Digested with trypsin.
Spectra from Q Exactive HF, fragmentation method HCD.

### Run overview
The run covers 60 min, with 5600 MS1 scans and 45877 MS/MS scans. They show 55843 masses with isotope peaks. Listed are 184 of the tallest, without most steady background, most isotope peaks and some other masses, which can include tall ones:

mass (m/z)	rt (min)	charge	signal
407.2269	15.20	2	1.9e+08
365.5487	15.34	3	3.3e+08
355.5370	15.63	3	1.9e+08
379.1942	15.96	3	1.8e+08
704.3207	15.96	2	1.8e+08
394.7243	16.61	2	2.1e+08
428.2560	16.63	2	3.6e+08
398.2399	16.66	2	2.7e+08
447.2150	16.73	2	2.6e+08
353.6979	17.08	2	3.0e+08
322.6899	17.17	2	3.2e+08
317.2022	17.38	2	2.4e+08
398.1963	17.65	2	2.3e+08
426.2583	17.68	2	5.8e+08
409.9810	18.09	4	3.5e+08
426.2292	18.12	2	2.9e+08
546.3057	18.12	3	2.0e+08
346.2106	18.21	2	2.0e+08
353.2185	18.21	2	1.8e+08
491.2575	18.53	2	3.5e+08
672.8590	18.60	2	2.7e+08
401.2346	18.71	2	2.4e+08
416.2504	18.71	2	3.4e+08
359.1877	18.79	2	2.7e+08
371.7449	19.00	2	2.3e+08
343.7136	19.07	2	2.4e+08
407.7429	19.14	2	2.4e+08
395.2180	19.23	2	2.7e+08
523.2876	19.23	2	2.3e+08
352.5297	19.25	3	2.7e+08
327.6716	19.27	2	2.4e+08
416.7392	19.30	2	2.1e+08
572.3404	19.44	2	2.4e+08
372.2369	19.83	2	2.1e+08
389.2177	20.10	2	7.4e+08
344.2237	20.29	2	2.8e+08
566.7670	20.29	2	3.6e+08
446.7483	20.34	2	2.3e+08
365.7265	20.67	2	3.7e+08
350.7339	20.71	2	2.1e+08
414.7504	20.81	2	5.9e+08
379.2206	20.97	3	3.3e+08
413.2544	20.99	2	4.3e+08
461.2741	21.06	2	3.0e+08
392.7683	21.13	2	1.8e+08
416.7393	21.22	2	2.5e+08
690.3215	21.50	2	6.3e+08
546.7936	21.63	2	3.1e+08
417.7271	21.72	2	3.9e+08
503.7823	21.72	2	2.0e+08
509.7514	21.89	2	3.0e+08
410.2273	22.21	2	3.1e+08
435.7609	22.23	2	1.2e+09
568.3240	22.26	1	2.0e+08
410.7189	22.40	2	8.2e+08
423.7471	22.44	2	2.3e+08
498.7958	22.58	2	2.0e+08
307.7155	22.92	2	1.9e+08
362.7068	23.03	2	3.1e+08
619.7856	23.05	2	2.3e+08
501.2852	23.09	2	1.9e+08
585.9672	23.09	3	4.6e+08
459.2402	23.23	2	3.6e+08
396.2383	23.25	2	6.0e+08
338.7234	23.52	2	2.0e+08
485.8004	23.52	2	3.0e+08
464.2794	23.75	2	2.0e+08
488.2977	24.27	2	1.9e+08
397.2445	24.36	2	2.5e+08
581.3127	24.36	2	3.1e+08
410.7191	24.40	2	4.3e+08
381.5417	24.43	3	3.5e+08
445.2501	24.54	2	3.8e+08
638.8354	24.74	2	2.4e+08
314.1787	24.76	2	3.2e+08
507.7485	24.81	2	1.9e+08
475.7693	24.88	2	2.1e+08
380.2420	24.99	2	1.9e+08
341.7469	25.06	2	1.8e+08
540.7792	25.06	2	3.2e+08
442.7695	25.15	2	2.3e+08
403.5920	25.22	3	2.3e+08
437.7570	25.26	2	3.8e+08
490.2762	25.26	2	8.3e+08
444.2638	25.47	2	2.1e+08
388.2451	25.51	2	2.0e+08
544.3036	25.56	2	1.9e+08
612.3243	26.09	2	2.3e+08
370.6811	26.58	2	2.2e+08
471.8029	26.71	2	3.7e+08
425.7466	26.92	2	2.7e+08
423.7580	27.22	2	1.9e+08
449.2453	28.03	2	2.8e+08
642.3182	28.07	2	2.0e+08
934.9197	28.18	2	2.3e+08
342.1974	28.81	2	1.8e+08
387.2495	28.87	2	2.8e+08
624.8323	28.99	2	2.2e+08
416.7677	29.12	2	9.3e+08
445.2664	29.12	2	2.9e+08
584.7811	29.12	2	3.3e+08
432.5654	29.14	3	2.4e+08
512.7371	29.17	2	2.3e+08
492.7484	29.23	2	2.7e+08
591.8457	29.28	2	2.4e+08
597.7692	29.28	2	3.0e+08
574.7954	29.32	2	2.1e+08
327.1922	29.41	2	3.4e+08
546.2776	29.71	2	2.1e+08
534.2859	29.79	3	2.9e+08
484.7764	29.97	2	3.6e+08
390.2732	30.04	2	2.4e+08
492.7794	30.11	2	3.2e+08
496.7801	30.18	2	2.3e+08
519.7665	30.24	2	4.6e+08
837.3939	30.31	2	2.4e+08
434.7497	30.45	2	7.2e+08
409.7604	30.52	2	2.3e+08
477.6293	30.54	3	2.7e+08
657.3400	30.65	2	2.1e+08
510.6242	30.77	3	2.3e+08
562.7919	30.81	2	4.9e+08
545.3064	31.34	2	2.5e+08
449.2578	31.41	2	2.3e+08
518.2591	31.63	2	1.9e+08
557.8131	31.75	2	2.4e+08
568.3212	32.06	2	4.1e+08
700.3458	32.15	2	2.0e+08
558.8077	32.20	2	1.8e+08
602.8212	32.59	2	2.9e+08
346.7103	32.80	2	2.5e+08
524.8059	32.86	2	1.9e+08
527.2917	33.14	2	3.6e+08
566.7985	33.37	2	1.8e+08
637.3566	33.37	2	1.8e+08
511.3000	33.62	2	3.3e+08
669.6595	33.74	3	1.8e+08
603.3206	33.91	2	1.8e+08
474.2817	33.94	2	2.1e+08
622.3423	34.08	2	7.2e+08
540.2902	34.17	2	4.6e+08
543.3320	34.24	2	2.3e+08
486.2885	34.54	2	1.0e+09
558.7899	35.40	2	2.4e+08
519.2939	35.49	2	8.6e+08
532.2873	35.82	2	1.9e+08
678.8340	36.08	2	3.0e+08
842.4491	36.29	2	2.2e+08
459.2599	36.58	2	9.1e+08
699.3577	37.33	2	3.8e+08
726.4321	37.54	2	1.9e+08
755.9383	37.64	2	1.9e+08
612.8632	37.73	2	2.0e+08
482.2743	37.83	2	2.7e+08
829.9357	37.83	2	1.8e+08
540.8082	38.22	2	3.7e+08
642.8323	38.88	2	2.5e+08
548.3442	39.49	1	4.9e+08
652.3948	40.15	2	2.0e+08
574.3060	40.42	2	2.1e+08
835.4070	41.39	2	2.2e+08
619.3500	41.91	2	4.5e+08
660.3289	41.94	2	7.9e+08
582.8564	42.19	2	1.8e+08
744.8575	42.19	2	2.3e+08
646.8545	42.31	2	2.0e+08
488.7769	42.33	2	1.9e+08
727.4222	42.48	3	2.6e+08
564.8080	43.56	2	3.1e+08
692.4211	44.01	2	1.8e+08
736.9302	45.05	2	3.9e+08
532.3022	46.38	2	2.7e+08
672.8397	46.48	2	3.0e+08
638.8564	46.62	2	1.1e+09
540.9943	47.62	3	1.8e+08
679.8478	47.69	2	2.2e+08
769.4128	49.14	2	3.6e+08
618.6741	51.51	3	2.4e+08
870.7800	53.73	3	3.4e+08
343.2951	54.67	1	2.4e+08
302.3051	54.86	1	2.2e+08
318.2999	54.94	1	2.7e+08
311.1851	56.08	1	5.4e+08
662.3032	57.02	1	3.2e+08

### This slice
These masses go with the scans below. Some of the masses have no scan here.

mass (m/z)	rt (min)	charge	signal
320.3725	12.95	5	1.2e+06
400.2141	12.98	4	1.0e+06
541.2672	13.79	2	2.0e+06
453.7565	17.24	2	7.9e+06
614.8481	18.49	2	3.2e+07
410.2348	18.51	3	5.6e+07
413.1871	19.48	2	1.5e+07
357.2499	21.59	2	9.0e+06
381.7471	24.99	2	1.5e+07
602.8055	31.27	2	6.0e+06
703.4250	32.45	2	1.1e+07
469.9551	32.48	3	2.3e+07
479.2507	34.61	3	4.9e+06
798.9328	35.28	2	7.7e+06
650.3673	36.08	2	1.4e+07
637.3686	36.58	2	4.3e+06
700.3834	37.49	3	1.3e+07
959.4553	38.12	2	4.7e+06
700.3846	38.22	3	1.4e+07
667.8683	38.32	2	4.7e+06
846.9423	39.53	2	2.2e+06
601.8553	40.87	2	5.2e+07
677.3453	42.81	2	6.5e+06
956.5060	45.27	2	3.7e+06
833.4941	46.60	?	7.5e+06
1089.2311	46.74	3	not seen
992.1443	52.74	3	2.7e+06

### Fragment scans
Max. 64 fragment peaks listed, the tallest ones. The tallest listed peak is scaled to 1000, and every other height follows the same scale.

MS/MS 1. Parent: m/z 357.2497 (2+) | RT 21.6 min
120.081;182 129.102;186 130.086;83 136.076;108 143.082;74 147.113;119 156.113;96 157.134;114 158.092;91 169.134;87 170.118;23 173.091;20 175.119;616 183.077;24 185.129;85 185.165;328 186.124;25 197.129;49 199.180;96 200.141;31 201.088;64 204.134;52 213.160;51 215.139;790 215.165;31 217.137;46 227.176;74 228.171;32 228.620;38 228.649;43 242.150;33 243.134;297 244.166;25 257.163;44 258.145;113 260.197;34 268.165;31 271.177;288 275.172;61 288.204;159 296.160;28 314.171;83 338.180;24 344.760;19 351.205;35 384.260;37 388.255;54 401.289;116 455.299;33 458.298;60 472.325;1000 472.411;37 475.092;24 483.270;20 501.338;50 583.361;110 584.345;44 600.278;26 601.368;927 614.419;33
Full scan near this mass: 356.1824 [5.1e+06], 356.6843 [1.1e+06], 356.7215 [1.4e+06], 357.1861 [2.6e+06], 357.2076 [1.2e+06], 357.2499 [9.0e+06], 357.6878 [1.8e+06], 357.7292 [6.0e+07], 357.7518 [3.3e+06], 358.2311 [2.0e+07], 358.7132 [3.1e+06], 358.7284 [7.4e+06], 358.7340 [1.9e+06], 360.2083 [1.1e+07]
Call: VILIAGK (confidence 85%)
Ion assignments: 129.102 -> y1-18; 130.086 -> y1-17; 147.113 -> y1; 185.165 -> a2; 186.124 -> y2-18; 204.134 -> y2; 213.160 -> b2; 257.163 -> y3-18; 258.145 -> y3-17; 275.172 -> y3; 388.255 -> y4; 501.338 -> y5; 614.419 -> y6

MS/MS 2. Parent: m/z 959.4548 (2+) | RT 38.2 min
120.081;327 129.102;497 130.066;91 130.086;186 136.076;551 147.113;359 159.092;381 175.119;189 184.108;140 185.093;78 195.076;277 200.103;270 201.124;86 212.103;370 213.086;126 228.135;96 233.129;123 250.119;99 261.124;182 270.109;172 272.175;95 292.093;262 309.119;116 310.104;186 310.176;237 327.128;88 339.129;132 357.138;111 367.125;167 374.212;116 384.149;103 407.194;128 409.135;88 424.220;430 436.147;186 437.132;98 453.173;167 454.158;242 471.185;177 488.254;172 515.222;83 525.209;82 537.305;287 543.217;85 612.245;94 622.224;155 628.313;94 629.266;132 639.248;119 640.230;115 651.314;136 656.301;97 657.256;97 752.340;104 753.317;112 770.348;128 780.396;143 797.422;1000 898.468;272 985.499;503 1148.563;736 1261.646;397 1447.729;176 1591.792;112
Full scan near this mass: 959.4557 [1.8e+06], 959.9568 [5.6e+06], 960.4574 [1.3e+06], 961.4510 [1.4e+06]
Call: unassigned

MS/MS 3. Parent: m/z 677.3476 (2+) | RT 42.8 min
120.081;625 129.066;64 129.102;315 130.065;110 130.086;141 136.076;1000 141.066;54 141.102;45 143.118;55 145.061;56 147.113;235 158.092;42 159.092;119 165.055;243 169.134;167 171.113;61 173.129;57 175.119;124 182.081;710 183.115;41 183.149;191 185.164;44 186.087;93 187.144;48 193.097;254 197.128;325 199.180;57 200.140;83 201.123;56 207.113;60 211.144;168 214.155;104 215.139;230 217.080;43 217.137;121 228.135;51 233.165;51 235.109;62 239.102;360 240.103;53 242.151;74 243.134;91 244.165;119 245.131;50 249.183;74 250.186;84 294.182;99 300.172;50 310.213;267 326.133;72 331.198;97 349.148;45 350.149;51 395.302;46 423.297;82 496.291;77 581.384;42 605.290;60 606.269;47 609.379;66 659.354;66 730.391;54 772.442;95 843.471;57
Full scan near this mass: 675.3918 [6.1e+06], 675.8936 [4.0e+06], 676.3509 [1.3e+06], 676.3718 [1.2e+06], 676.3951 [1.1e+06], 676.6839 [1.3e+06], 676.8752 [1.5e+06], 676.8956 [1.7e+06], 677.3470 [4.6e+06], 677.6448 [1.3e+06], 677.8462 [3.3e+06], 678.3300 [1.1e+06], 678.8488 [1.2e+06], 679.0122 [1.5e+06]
Call: LPVIWYANASGY (confidence 99%)
Ion assignments: 136.076 -> immonium Y; 159.092 -> immonium W; 182.081 -> y1; 183.149 -> a2; 211.144 -> b2; 239.102 -> y2; 310.213 -> b3; 326.133 -> y3; 349.148 -> internal-YAN; 395.302 -> a4; 423.297 -> b4; 496.291 -> internal-PVIW; 581.384 -> a5; 609.379 -> b5; 659.354 -> internal-PVIWY; 730.391 -> internal-PVIWYA; 772.442 -> b6; 843.471 -> b7

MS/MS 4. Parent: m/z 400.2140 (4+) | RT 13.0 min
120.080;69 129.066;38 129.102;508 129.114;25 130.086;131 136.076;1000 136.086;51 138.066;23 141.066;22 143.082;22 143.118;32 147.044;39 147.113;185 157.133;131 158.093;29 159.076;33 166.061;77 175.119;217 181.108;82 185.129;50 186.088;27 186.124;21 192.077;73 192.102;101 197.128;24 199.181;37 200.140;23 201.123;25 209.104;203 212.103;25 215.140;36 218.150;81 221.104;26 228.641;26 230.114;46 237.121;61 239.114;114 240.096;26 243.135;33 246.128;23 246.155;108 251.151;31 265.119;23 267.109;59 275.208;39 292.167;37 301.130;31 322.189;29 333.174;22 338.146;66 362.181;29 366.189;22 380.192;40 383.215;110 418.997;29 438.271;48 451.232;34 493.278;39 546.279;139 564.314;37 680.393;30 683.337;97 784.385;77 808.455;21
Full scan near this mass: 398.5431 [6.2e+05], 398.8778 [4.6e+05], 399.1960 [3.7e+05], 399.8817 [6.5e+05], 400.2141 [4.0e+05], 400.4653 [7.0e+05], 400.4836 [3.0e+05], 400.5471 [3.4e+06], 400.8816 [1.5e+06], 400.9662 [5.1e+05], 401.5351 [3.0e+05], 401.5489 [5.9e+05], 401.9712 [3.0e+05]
Call: IAHELLHTHYHAR (confidence 99%)
Ion assignments: 129.114 -> immonium R; 136.076 -> immonium Y; 157.133 -> a2; 158.093 -> y1-17; 175.119 -> y1; 181.108 -> internal-AH-28; 185.129 -> b2; 209.104 -> internal-AH; 215.140 -> internal-EL-28; 221.104 -> internal-HT-18; 239.114 -> internal-HT; 243.135 -> internal-EL; 246.155 -> y2; 251.151 -> internal-LH; 267.109 -> internal-HE; 301.130 -> internal-HY; 322.189 -> b3; 338.146 -> internal-AHE; 362.181 -> internal-HEL-18; 366.189 -> y3-17; 380.192 -> internal-HEL; 383.215 -> y3; 451.232 -> b4; 493.278 -> internal-HELL; 546.279 -> y4; 564.314 -> b5; 683.337 -> y5; 784.385 -> y6

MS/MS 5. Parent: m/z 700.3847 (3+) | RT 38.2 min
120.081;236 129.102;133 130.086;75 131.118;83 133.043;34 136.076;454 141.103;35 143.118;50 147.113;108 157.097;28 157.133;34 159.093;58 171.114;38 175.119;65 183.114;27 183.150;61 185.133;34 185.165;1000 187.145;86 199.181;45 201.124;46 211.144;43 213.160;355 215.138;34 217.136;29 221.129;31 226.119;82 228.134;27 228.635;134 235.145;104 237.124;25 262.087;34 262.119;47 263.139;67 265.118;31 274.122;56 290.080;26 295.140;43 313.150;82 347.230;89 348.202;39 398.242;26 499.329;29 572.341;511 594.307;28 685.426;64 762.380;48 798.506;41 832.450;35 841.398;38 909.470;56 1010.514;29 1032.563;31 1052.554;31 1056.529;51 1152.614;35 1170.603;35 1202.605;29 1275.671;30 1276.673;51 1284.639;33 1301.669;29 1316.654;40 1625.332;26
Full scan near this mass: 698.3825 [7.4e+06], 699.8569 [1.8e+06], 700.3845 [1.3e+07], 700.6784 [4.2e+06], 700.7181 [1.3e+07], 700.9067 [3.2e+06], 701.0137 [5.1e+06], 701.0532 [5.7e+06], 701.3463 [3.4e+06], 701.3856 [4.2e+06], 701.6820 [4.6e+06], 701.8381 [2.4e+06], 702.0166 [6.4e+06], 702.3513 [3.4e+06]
Call: IVYTPIHGTGMMLIPQSLK (confidence 90%)
Ion assignments: 129.102 -> y1-18; 130.086 -> y1-17; 136.076 -> immonium Y; 147.113 -> y1; 183.114 -> internal-SL-18; 183.150 -> internal-PI-28; 185.165 -> a2; 201.124 -> internal-SL; 211.144 -> internal-PI; 213.160 -> b2; 226.119 -> internal-PQ; 235.145 -> internal-VY-28; 237.124 -> internal-YT-28; 263.139 -> internal-VY; 265.118 -> internal-YT; 295.140 -> internal-PQS-18; 313.150 -> internal-PQS; 347.230 -> y3; 348.202 -> internal-PIH; 572.341 -> y5; 685.426 -> y6; 798.506 -> y7; 1170.603 -> b11; 1275.671 -> y12

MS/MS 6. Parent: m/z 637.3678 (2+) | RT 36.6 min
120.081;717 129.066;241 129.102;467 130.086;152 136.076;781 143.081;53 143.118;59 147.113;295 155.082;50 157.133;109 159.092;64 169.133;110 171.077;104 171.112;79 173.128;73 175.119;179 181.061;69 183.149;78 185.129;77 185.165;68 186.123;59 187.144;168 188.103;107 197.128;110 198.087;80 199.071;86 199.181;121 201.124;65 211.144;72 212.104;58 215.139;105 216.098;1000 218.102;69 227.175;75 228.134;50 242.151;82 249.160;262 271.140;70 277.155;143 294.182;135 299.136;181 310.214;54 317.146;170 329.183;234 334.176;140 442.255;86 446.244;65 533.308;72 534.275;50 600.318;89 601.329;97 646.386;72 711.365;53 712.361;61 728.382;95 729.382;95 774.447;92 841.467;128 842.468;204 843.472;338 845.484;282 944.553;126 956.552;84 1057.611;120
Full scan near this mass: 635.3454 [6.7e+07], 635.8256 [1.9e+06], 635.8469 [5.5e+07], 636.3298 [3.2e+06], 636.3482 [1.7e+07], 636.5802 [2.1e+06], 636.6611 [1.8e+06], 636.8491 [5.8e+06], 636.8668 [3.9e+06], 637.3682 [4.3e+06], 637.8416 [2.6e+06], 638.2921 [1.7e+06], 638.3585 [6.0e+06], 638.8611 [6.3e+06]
Call: TNLVAQLTASVR as its M+1 isotope (confidence 99%)
Ion assignments: 175.119 -> y1; 188.103 -> a2; 198.087 -> b2-18; 199.071 -> b2-17; 216.098 -> b2; 329.183 -> b3; 533.308 -> y5; 646.386 -> y6; 774.447 -> y7; 845.484 -> y8; 944.553 -> y9

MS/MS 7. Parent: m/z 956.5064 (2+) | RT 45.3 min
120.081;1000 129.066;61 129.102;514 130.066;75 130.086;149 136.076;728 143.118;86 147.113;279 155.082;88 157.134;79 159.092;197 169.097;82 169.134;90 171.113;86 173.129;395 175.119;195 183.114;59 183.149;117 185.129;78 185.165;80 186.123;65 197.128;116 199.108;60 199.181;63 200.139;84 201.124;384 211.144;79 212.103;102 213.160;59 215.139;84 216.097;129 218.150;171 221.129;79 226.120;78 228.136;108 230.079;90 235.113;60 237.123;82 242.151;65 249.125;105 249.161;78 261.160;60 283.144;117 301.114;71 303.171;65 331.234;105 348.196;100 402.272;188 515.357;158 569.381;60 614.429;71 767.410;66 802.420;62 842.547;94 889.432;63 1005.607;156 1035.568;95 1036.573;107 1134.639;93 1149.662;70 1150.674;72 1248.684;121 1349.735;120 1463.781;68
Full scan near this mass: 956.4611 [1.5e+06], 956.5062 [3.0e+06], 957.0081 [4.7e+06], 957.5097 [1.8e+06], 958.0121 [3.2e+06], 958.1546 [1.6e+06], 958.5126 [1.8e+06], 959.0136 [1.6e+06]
Call: SLFTNTNEYDLVIALAK (confidence 99%)
Ion assignments: 120.081 -> immonium F; 129.102 -> y1-18; 130.086 -> y1-17; 136.076 -> immonium Y; 147.113 -> y1; 157.134 -> internal-IA-28; 173.129 -> a2; 183.114 -> b2-18; 185.129 -> internal-IA; 185.165 -> internal-LV-28; 200.139 -> y2-18; 201.124 -> b2; 213.160 -> internal-LV; 216.097 -> internal-TN; 218.150 -> y2; 221.129 -> internal-FT-28; 249.125 -> internal-FT; 261.160 -> internal-LF; 331.234 -> y3; 348.196 -> b3; 402.272 -> y4; 515.357 -> y5; 614.429 -> y6; 842.547 -> y8; 1005.607 -> y9; 1134.639 -> y10; 1248.684 -> y11; 1349.735 -> y12; 1463.781 -> y13

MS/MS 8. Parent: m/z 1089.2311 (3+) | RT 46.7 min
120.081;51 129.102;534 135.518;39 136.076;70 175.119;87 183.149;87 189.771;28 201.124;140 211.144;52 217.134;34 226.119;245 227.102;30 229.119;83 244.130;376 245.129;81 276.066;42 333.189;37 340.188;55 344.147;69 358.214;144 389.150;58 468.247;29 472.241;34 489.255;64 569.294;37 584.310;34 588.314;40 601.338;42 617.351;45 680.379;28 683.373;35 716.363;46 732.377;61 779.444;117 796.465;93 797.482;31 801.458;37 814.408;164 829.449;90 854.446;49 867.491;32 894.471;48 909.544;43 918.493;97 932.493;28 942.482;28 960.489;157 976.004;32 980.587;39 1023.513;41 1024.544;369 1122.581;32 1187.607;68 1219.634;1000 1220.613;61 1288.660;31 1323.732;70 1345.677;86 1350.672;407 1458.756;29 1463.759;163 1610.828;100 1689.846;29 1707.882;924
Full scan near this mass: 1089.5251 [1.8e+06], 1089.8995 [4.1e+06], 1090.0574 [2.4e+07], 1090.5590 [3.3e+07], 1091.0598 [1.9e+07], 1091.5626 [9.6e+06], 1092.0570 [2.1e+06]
Call: LPEPFLVLATQNPIEQEGTYPLPEAQVDR as its M+1 isotope (confidence 95%)
Ion assignments: 120.081 -> immonium F; 136.076 -> immonium Y; 175.119 -> y1; 183.149 -> a2; 211.144 -> b2; 340.188 -> b3; 584.310 -> b5; 588.314 -> y5; 796.465 -> b7; 814.408 -> y7; 909.544 -> b8; 980.587 -> b9; 1024.544 -> y9; 1187.607 -> y10; 1288.660 -> y11; 1323.732 -> b12; 1345.677 -> y12

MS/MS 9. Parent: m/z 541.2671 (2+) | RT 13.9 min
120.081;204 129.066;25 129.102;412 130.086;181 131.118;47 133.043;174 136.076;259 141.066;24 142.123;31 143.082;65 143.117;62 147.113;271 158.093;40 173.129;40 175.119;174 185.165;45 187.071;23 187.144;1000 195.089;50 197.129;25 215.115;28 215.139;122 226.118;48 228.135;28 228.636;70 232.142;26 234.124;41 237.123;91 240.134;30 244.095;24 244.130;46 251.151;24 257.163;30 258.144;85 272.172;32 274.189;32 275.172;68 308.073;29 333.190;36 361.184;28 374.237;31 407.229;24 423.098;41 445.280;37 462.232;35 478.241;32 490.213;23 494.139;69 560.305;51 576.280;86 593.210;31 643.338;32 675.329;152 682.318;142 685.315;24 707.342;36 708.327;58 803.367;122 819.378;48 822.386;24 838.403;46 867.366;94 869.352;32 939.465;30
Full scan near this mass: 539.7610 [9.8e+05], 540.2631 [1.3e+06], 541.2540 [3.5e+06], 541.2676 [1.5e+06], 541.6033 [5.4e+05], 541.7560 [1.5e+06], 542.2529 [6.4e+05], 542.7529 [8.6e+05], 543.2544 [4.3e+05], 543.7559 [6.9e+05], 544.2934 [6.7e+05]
Call: AATYVNTEGR (confidence 99%)
Ion assignments: 136.076 -> immonium Y; 143.082 -> b2; 158.093 -> y1-17; 175.119 -> y1; 215.115 -> y2-17; 226.118 -> b3-18; 232.142 -> y2; 244.130 -> b3; 361.184 -> y3; 462.232 -> y4; 576.280 -> y5; 838.403 -> y7; 939.465 -> y8

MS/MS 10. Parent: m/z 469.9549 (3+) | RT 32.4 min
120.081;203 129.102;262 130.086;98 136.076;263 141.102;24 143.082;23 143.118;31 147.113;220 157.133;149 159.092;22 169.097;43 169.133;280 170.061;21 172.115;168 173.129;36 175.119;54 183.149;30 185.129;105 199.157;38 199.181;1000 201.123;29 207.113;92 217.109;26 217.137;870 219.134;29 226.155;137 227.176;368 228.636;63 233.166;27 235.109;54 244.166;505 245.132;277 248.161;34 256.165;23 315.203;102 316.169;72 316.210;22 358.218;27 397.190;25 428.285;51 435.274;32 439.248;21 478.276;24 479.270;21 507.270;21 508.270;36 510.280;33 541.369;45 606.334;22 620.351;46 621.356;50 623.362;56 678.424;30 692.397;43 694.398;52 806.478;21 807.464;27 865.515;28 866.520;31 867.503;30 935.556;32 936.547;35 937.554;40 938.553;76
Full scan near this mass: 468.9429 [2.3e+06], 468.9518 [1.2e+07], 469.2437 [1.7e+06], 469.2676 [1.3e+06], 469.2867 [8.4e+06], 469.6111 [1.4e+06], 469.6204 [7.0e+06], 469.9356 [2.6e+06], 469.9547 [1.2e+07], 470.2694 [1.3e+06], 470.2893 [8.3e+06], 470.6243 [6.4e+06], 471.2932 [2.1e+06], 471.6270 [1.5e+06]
Call: ILMLAANHILAPK as its M+3 isotope (confidence 99%)
Ion assignments: 129.102 -> y1-18; 130.086 -> y1-17; 147.113 -> y1; 199.181 -> a2; 226.155 -> y2-18; 227.176 -> b2; 244.166 -> y2; 256.165 -> internal-LAA; 315.203 -> y3; 316.169 -> internal-MLA; 358.218 -> b3; 428.285 -> y4; 435.274 -> internal-HILA; 478.276 -> internal-NHIL; 541.369 -> y5; 621.356 -> b12-17^2; 678.424 -> y6

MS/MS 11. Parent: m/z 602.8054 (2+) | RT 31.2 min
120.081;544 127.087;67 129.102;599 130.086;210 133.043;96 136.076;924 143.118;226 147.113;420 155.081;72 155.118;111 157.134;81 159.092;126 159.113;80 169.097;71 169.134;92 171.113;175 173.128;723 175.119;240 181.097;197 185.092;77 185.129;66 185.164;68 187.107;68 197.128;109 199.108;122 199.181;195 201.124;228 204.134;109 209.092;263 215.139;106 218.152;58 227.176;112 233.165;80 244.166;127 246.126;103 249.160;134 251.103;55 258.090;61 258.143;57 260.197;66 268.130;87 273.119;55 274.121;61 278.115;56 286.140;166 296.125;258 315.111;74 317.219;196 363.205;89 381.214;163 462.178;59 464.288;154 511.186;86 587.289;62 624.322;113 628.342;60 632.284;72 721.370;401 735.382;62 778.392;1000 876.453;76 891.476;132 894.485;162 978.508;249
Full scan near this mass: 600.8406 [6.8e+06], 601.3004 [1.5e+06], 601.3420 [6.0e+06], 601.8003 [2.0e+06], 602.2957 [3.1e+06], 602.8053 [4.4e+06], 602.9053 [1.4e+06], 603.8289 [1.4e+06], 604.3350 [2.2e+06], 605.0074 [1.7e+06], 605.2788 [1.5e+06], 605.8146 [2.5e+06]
Call: EPSLGPC[Carbamidomethyl]FGLK (confidence 99%)
Ion assignments: 120.081 -> immonium F; 129.102 -> y1-18; 130.086 -> y1-17; 133.043 -> immonium C(cam); 147.113 -> y1; 199.108 -> a2; 209.092 -> b2-18; 258.143 -> internal-SLG; 260.197 -> y2; 286.140 -> a3; 296.125 -> b3-18; 315.111 -> internal-GPC[Carbamidomethyl]; 317.219 -> y3; 462.178 -> internal-GPC[Carbamidomethyl]F; 464.288 -> y4; 624.322 -> y5; 721.370 -> y6; 778.392 -> y7; 891.476 -> y8; 978.508 -> y9

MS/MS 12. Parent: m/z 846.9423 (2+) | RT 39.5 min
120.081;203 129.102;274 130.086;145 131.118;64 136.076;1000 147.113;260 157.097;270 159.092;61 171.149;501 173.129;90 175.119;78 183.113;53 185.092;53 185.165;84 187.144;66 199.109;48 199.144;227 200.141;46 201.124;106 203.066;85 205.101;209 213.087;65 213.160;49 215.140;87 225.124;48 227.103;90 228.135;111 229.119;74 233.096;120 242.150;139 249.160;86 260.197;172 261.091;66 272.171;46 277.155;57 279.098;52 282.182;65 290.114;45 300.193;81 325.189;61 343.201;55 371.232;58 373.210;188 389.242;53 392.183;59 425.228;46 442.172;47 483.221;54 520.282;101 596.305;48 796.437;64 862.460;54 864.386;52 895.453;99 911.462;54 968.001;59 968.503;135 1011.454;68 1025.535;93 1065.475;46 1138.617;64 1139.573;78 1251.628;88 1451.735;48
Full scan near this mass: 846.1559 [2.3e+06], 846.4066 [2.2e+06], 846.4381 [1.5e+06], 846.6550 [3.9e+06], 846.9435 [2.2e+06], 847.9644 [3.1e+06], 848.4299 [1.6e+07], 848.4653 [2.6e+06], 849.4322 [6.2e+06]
Call: IQTVGDAISYIEANAK (confidence 90%)
Ion assignments: 129.102 -> y1-18; 130.086 -> y1-17; 136.076 -> immonium Y; 147.113 -> y1; 200.141 -> y2-18; 201.124 -> y2-17; 225.124 -> b2-17; 242.150 -> b2; 325.189 -> b3-18; 343.201 -> b3; 596.305 -> b6-18; 895.453 -> y8; 1251.628 -> y12; 1451.735 -> y14

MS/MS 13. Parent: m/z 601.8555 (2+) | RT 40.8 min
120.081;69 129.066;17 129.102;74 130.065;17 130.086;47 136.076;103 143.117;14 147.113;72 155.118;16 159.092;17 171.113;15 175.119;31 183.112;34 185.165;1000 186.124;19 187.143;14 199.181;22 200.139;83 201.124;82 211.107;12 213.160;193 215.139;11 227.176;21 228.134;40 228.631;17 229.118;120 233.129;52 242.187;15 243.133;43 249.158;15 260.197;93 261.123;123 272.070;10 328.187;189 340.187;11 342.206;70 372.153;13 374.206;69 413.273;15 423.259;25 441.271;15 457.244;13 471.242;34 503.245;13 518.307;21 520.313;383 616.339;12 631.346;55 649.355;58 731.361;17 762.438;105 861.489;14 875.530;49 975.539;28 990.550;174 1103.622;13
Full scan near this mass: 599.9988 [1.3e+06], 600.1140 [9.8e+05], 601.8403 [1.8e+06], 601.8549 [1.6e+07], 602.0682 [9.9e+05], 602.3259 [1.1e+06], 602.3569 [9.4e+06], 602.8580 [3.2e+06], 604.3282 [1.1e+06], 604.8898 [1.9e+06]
Call: VIDLLEPYLK (confidence 99%)
Ion assignments: 129.102 -> y1-18; 130.086 -> y1-17; 136.076 -> immonium Y; 147.113 -> y1; 185.165 -> a2; 199.181 -> internal-LL-28; 201.124 -> internal-ID-28; 213.160 -> b2; 215.139 -> internal-LE-28; 227.176 -> internal-LL; 229.118 -> internal-ID; 233.129 -> internal-PY-28; 242.187 -> y2-18; 243.133 -> internal-LE; 260.197 -> y2; 261.123 -> internal-PY; 328.187 -> b3; 340.187 -> internal-LEP; 374.206 -> internal-PYL; 413.273 -> a4; 423.259 -> y3; 441.271 -> b4; 471.242 -> internal-DLLE; 520.313 -> y4; 631.346 -> y5-18; 649.355 -> y5; 762.438 -> y6; 875.530 -> y7; 990.550 -> y8

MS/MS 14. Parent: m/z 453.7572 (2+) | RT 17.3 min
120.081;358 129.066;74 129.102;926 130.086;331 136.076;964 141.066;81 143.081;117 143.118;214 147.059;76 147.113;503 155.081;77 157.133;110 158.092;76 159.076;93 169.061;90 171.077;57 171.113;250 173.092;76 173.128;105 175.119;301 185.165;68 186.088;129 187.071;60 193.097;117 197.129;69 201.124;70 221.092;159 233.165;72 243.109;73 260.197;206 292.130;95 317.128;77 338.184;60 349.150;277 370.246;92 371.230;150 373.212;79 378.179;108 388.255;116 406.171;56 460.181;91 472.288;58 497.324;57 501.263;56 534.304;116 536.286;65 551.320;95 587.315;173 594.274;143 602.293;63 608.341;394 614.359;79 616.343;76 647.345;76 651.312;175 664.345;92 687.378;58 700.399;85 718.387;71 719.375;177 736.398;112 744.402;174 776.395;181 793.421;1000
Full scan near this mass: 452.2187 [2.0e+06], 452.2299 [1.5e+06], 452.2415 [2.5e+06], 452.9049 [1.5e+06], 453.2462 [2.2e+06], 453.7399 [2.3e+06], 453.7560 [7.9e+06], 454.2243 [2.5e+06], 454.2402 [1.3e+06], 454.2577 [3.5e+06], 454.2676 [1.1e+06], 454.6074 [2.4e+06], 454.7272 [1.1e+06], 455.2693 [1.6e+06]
Call: IGQGYQIK (confidence 99%)
Ion assignments: 129.102 -> y1-18; 130.086 -> y1-17; 136.076 -> immonium Y; 143.118 -> a2; 147.113 -> y1; 158.092 -> internal-GQ-28; 171.113 -> b2; 186.088 -> internal-GQ; 193.097 -> internal-GY-28; 221.092 -> internal-GY; 243.109 -> internal-GQG; 260.197 -> y2; 292.130 -> internal-YQ; 338.184 -> b4-18; 349.150 -> internal-QGY; 370.246 -> y3-18; 371.230 -> y3-17; 388.255 -> y3; 406.171 -> internal-GQGY; 551.320 -> y4; 608.341 -> y5; 719.375 -> y6-17; 736.398 -> y6; 776.395 -> y7-17; 793.421 -> y7

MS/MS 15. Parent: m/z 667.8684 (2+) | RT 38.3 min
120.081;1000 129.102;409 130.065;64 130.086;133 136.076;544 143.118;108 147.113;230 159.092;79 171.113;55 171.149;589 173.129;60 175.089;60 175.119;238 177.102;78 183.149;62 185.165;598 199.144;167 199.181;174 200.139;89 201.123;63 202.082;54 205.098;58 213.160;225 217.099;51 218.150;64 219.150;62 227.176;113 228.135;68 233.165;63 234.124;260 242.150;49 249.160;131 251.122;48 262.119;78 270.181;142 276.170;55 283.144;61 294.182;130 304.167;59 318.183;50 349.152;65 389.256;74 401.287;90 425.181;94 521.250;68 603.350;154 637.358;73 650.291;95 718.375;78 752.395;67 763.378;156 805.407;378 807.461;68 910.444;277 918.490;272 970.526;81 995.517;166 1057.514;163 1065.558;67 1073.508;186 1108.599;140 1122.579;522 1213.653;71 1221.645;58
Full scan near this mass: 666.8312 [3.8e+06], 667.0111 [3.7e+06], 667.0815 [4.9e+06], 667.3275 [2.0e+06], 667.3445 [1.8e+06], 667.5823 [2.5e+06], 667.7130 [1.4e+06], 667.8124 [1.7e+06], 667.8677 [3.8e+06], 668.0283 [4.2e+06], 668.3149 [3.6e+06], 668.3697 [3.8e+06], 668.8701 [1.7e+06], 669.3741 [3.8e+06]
Call: LVGFLSDSDIIR (confidence 99%)
Ion assignments: 120.081 -> immonium F; 175.119 -> y1; 185.165 -> a2; 213.160 -> b2; 270.181 -> b3; 304.167 -> internal-VGF; 318.183 -> internal-GFL; 401.287 -> y3; 603.350 -> y5; 718.375 -> y6; 805.407 -> y7; 918.490 -> y8; 1065.558 -> y9; 1122.579 -> y10; 1221.645 -> y11
Probable second peptide in the scan: NFYFLEMNTR, 2+, precursor 667.81. Ions: 262.119 -> b2; 425.181 -> b3; 521.250 -> y4; 650.291 -> y5; 763.378 -> y6; 910.444 -> y7; 1073.508 -> y8

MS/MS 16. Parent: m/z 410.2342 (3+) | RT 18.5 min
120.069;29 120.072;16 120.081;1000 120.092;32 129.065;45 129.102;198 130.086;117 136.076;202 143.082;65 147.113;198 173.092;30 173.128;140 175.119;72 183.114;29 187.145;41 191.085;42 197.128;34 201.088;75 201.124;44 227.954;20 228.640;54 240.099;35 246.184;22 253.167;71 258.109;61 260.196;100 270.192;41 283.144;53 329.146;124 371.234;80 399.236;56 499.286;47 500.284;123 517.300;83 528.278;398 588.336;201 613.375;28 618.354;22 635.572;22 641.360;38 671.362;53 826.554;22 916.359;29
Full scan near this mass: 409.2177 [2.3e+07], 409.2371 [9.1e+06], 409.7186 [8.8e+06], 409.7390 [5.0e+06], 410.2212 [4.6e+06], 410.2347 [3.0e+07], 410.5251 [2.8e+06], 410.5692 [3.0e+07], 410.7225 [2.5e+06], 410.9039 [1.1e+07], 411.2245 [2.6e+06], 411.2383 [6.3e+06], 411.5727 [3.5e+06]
Call: LREEIAEQIK (confidence 98%)
Ion assignments: 129.102 -> y1-18; 130.086 -> y1-17; 147.113 -> y1; 253.167 -> b2-17; 260.196 -> y2; 270.192 -> b2; 329.146 -> internal-AEQ; 399.236 -> b3; 499.286 -> y4-18; 500.284 -> a4; 517.300 -> y4; 528.278 -> b4; 588.336 -> y5; 641.360 -> b5

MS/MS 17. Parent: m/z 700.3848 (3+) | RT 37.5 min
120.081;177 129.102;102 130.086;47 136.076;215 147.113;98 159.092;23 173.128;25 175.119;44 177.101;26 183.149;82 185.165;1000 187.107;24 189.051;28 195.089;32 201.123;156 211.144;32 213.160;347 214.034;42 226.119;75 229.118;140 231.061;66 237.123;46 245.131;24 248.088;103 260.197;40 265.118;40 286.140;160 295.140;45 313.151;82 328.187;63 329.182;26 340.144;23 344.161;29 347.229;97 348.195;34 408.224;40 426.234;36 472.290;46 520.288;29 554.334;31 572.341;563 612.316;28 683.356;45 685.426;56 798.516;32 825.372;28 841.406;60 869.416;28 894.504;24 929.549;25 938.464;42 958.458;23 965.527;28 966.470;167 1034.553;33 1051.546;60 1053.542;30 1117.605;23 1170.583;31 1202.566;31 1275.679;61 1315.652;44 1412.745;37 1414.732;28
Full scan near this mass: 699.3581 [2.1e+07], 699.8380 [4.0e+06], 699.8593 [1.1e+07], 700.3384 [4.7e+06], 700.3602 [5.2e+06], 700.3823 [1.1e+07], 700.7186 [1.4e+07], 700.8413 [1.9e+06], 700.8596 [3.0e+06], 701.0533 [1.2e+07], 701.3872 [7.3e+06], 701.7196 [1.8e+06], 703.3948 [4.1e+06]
The same precursor as scan 5. The peaks in common include that scan's b2, y1, y3, y5, y6, y7 and y12.
Call: IVYTPIHGTGMMLIPQSLK (confidence 99%)
Ion assignments: 129.102 -> y1-18; 130.086 -> y1-17; 136.076 -> immonium Y; 147.113 -> y1; 173.128 -> internal-SL-28; 183.149 -> internal-PI-28; 185.165 -> a2; 195.089 -> internal-HG; 201.123 -> internal-SL; 211.144 -> internal-PI; 213.160 -> b2; 226.119 -> internal-PQ; 237.123 -> internal-YT-28; 245.131 -> internal-ML; 260.197 -> y2; 265.118 -> internal-YT; 295.140 -> internal-PQS-18; 313.151 -> internal-PQS; 329.182 -> internal-QSL; 347.229 -> y3; 426.234 -> internal-IPQS; 520.288 -> b10^2; 554.334 -> y5-18; 572.341 -> y5; 685.426 -> y6; 798.516 -> y7; 929.549 -> y8; 1117.605 -> y10; 1275.679 -> y12; 1412.745 -> y13; 1414.732 -> b13

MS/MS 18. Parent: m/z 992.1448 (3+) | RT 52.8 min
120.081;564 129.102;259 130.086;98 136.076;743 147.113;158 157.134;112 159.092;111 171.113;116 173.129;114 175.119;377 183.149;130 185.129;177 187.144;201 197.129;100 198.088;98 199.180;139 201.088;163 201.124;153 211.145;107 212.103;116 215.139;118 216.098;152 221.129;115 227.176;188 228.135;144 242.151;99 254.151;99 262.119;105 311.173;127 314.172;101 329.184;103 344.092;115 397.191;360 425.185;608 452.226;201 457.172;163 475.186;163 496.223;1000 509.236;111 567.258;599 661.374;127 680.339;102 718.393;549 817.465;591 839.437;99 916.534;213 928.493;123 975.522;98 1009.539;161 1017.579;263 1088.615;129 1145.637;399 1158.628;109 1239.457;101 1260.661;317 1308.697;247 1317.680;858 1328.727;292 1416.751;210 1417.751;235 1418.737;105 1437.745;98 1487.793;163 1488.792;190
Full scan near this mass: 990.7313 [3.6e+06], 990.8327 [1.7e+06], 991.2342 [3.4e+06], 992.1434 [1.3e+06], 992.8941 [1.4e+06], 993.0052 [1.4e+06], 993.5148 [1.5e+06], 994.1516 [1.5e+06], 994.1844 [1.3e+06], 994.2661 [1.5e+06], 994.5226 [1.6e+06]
Call: FNEEFNDDDLLLAEYGATVVGMEILR as its M+1 isotope (confidence 90%)
Ion assignments: 120.081 -> immonium F; 136.076 -> immonium Y; 175.119 -> y1; 262.119 -> b2; 314.172 -> internal-LAE; 329.184 -> internal-GATV; 661.374 -> y5; 718.393 -> y6; 817.465 -> y7; 916.534 -> y8; 1017.579 -> y9; 1088.615 -> y10; 1145.637 -> y11; 1308.697 -> y12; 1437.745 -> y13

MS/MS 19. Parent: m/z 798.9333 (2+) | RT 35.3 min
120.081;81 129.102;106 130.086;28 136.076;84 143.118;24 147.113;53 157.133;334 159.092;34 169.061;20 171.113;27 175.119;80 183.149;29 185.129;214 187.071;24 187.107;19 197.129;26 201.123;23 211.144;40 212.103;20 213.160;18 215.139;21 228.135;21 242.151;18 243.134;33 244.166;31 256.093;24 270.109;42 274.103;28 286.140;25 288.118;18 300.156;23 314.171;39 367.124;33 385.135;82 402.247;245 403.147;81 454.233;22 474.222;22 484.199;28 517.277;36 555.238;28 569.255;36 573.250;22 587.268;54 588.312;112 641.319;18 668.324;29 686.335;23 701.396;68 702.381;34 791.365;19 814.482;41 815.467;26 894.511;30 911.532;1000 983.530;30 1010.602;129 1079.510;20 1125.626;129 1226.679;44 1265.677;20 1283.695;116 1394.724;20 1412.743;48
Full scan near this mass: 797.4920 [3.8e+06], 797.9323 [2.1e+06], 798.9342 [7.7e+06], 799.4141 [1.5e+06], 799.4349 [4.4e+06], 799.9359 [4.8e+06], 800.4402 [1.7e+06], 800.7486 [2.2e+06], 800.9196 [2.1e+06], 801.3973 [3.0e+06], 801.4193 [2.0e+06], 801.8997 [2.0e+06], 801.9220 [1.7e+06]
Call: ALEGTDVPLIADGGLR (confidence 99%)
Ion assignments: 143.118 -> internal-GL-28; 157.133 -> a2; 169.061 -> internal-EG-18; 171.113 -> internal-GL; 175.119 -> y1; 183.149 -> internal-PL-28; 185.129 -> b2; 187.071 -> internal-EG; 197.129 -> internal-VP; 211.144 -> internal-PL; 215.139 -> internal-LE-28; 228.135 -> internal-GGL; 243.134 -> internal-LE; 256.093 -> internal-GTD-18; 270.109 -> internal-EGT-18; 274.103 -> internal-GTD; 288.118 -> internal-EGT; 300.156 -> internal-LEG; 314.171 -> b3; 402.247 -> y4; 403.147 -> internal-EGTD; 454.233 -> b5-18; 517.277 -> y5; 569.255 -> b6-18; 587.268 -> b6; 588.312 -> y6; 668.324 -> b7-18; 686.335 -> b7; 701.396 -> y7; 814.482 -> y8; 894.511 -> y9-17; 911.532 -> y9; 1010.602 -> y10; 1125.626 -> y11; 1226.679 -> y12; 1265.677 -> y13-18; 1283.695 -> y13; 1394.724 -> y14-18; 1412.743 -> y14

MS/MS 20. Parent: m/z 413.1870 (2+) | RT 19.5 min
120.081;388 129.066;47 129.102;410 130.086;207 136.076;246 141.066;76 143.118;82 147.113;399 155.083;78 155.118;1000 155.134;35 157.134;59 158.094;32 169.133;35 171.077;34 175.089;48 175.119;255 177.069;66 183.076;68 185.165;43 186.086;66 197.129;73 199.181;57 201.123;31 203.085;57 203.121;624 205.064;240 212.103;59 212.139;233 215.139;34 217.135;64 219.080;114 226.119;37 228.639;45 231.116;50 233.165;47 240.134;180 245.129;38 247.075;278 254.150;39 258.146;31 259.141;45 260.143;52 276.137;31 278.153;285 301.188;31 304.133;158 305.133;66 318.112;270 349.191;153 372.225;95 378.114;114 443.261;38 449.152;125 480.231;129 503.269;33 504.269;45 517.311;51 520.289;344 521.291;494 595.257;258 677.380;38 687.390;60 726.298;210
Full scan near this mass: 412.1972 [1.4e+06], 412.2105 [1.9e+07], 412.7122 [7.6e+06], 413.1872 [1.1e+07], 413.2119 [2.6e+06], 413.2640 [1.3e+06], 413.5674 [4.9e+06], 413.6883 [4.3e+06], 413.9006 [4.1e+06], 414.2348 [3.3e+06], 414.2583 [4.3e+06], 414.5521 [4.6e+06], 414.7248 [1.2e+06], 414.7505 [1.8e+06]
Call: VMDMAMK (confidence 99%)
Ion assignments: 129.102 -> y1-18; 130.086 -> y1-17; 147.113 -> y1; 203.121 -> a2; 231.116 -> b2; 260.143 -> y2-18; 278.153 -> y2; 318.112 -> internal-DMA; 349.191 -> y3; 378.114 -> internal-MDM; 449.152 -> internal-MDMA; 480.231 -> y4; 595.257 -> y5; 726.298 -> y6

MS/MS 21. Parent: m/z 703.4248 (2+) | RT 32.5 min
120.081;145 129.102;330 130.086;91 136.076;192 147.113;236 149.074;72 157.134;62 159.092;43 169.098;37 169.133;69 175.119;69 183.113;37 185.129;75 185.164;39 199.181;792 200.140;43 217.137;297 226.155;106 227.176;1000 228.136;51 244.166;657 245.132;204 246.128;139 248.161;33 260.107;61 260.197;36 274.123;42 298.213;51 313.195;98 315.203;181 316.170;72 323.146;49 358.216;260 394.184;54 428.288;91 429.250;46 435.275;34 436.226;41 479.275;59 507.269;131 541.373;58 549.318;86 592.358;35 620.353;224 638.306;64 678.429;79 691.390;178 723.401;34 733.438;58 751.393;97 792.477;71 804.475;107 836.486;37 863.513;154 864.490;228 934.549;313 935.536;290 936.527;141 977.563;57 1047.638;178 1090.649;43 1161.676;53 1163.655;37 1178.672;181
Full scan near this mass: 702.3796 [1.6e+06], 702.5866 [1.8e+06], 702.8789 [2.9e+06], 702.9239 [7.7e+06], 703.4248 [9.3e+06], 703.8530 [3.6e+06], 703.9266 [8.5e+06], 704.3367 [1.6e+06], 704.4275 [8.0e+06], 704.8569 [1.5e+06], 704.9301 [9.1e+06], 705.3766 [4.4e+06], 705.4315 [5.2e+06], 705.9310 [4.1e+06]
Call: ILMLAANHILAPK as its M+1 isotope (confidence 99%)
Ion assignments: 129.102 -> y1-18; 130.086 -> y1-17; 147.113 -> y1; 157.134 -> internal-LA-28; 169.098 -> internal-AP; 185.129 -> internal-LA; 199.181 -> a2; 217.137 -> internal-LM-28; 226.155 -> y2-18; 227.176 -> b2; 244.166 -> y2; 245.132 -> internal-LM; 298.213 -> internal-ILA; 315.203 -> y3; 316.170 -> internal-MLA; 323.146 -> internal-ANH; 358.216 -> b3; 394.184 -> internal-AANH; 428.288 -> y4; 435.275 -> internal-HILA; 541.373 -> y5; 678.429 -> y6; 792.477 -> y7; 863.513 -> y8; 934.549 -> y9; 977.563 -> b9; 1047.638 -> y10; 1090.649 -> b10; 1161.676 -> b11; 1178.672 -> y11

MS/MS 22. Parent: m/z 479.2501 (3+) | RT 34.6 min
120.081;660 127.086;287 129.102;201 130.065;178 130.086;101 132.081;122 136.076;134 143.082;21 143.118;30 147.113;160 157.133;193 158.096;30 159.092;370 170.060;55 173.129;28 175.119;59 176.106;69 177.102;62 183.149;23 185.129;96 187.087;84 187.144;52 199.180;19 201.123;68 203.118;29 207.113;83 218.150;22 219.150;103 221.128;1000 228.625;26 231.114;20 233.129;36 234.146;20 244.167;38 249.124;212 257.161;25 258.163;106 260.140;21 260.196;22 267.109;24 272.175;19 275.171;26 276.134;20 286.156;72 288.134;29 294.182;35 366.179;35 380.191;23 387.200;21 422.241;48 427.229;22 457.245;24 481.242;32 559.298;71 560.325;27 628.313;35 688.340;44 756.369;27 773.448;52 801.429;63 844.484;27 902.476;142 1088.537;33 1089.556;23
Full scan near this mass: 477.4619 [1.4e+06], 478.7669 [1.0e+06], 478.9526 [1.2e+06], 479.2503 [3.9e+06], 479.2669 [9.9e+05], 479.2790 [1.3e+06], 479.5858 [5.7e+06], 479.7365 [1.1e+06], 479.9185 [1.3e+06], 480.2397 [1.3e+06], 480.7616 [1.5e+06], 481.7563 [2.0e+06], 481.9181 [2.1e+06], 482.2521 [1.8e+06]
Call: TFVWTLEHFQK (confidence 99%)
Ion assignments: 120.081 -> immonium F; 129.102 -> y1-18; 130.086 -> y1-17; 147.113 -> y1; 159.092 -> immonium W; 221.128 -> a2; 231.114 -> b2-18; 249.124 -> b2; 257.161 -> y2-18; 260.140 -> internal-WT-28; 267.109 -> internal-EH; 275.171 -> y2; 276.134 -> internal-FQ; 286.156 -> internal-VW; 288.134 -> internal-WT; 380.191 -> internal-LEH; 387.200 -> internal-VWT; 422.241 -> y3; 481.242 -> internal-TLEH; 559.298 -> y4; 688.340 -> y5; 801.429 -> y6; 902.476 -> y7; 1088.537 -> y8

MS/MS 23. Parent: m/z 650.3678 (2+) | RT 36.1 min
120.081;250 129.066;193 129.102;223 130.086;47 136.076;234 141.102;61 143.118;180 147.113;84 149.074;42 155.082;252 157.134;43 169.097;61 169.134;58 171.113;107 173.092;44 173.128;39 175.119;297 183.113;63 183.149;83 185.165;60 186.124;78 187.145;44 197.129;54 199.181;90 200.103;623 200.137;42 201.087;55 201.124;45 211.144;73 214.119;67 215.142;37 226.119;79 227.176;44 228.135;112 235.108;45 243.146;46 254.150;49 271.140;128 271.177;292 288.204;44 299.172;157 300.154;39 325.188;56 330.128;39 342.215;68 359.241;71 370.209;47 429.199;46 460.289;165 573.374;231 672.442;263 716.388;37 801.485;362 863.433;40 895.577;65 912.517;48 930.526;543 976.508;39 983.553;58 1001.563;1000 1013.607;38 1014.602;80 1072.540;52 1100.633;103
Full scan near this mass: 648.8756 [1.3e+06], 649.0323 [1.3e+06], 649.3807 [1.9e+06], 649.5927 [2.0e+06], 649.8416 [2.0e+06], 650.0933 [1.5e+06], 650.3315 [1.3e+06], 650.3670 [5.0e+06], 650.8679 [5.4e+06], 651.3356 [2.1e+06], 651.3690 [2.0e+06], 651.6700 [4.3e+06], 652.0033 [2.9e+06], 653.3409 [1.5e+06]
Call: AGAVAEEVLTAIR (confidence 99%)
Ion assignments: 129.066 -> b2; 143.118 -> internal-AV-28; 155.082 -> internal-TA-18; 171.113 -> internal-AV; 173.092 -> internal-TA; 175.119 -> y1; 187.145 -> internal-LT-28; 197.129 -> internal-LT-18; 200.103 -> b3; 201.087 -> internal-AE; 215.142 -> internal-LT; 228.135 -> internal-GAV; 271.177 -> y2-17; 288.204 -> y2; 299.172 -> b4; 300.154 -> internal-VAE; 330.128 -> internal-AEE; 342.215 -> y3-17; 359.241 -> y3; 370.209 -> b5; 429.199 -> internal-VAEE; 460.289 -> y4; 573.374 -> y5; 672.442 -> y6; 801.485 -> y7; 912.517 -> y8-18; 930.526 -> y8; 983.553 -> y9-18; 1001.563 -> y9; 1100.633 -> y10

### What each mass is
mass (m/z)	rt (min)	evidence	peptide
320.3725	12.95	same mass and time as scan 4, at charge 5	IAHELLHTHYHAR
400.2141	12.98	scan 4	IAHELLHTHYHAR
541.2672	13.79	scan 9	AATYVNTEGR
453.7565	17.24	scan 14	IGQGYQIK
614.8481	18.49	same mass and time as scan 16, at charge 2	LREEIAEQIK
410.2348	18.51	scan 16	LREEIAEQIK
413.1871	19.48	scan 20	VMDMAMK
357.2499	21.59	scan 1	VILIAGK
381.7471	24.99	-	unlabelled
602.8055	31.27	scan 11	EPSLGPC[Carbamidomethyl]FGLK
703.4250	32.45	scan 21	ILMLAANHILAPK as its M+1 isotope
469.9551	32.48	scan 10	ILMLAANHILAPK as its M+3 isotope
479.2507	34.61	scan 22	TFVWTLEHFQK
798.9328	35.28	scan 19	ALEGTDVPLIADGGLR
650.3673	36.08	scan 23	AGAVAEEVLTAIR
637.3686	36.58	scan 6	TNLVAQLTASVR as its M+1 isotope
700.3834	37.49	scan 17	IVYTPIHGTGMMLIPQSLK
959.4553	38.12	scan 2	unlabelled
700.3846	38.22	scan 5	IVYTPIHGTGMMLIPQSLK
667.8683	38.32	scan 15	LVGFLSDSDIIR
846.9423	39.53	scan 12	IQTVGDAISYIEANAK
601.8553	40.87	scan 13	VIDLLEPYLK
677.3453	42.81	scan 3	LPVIWYANASGY
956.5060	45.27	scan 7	SLFTNTNEYDLVIALAK
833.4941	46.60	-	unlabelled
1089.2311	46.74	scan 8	LPEPFLVLATQNPIEQEGTYPLPEAQVDR as its M+1 isotope
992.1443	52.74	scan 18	FNEEFNDDDLLLAEYGATVVGMEILR as its M+1 isotope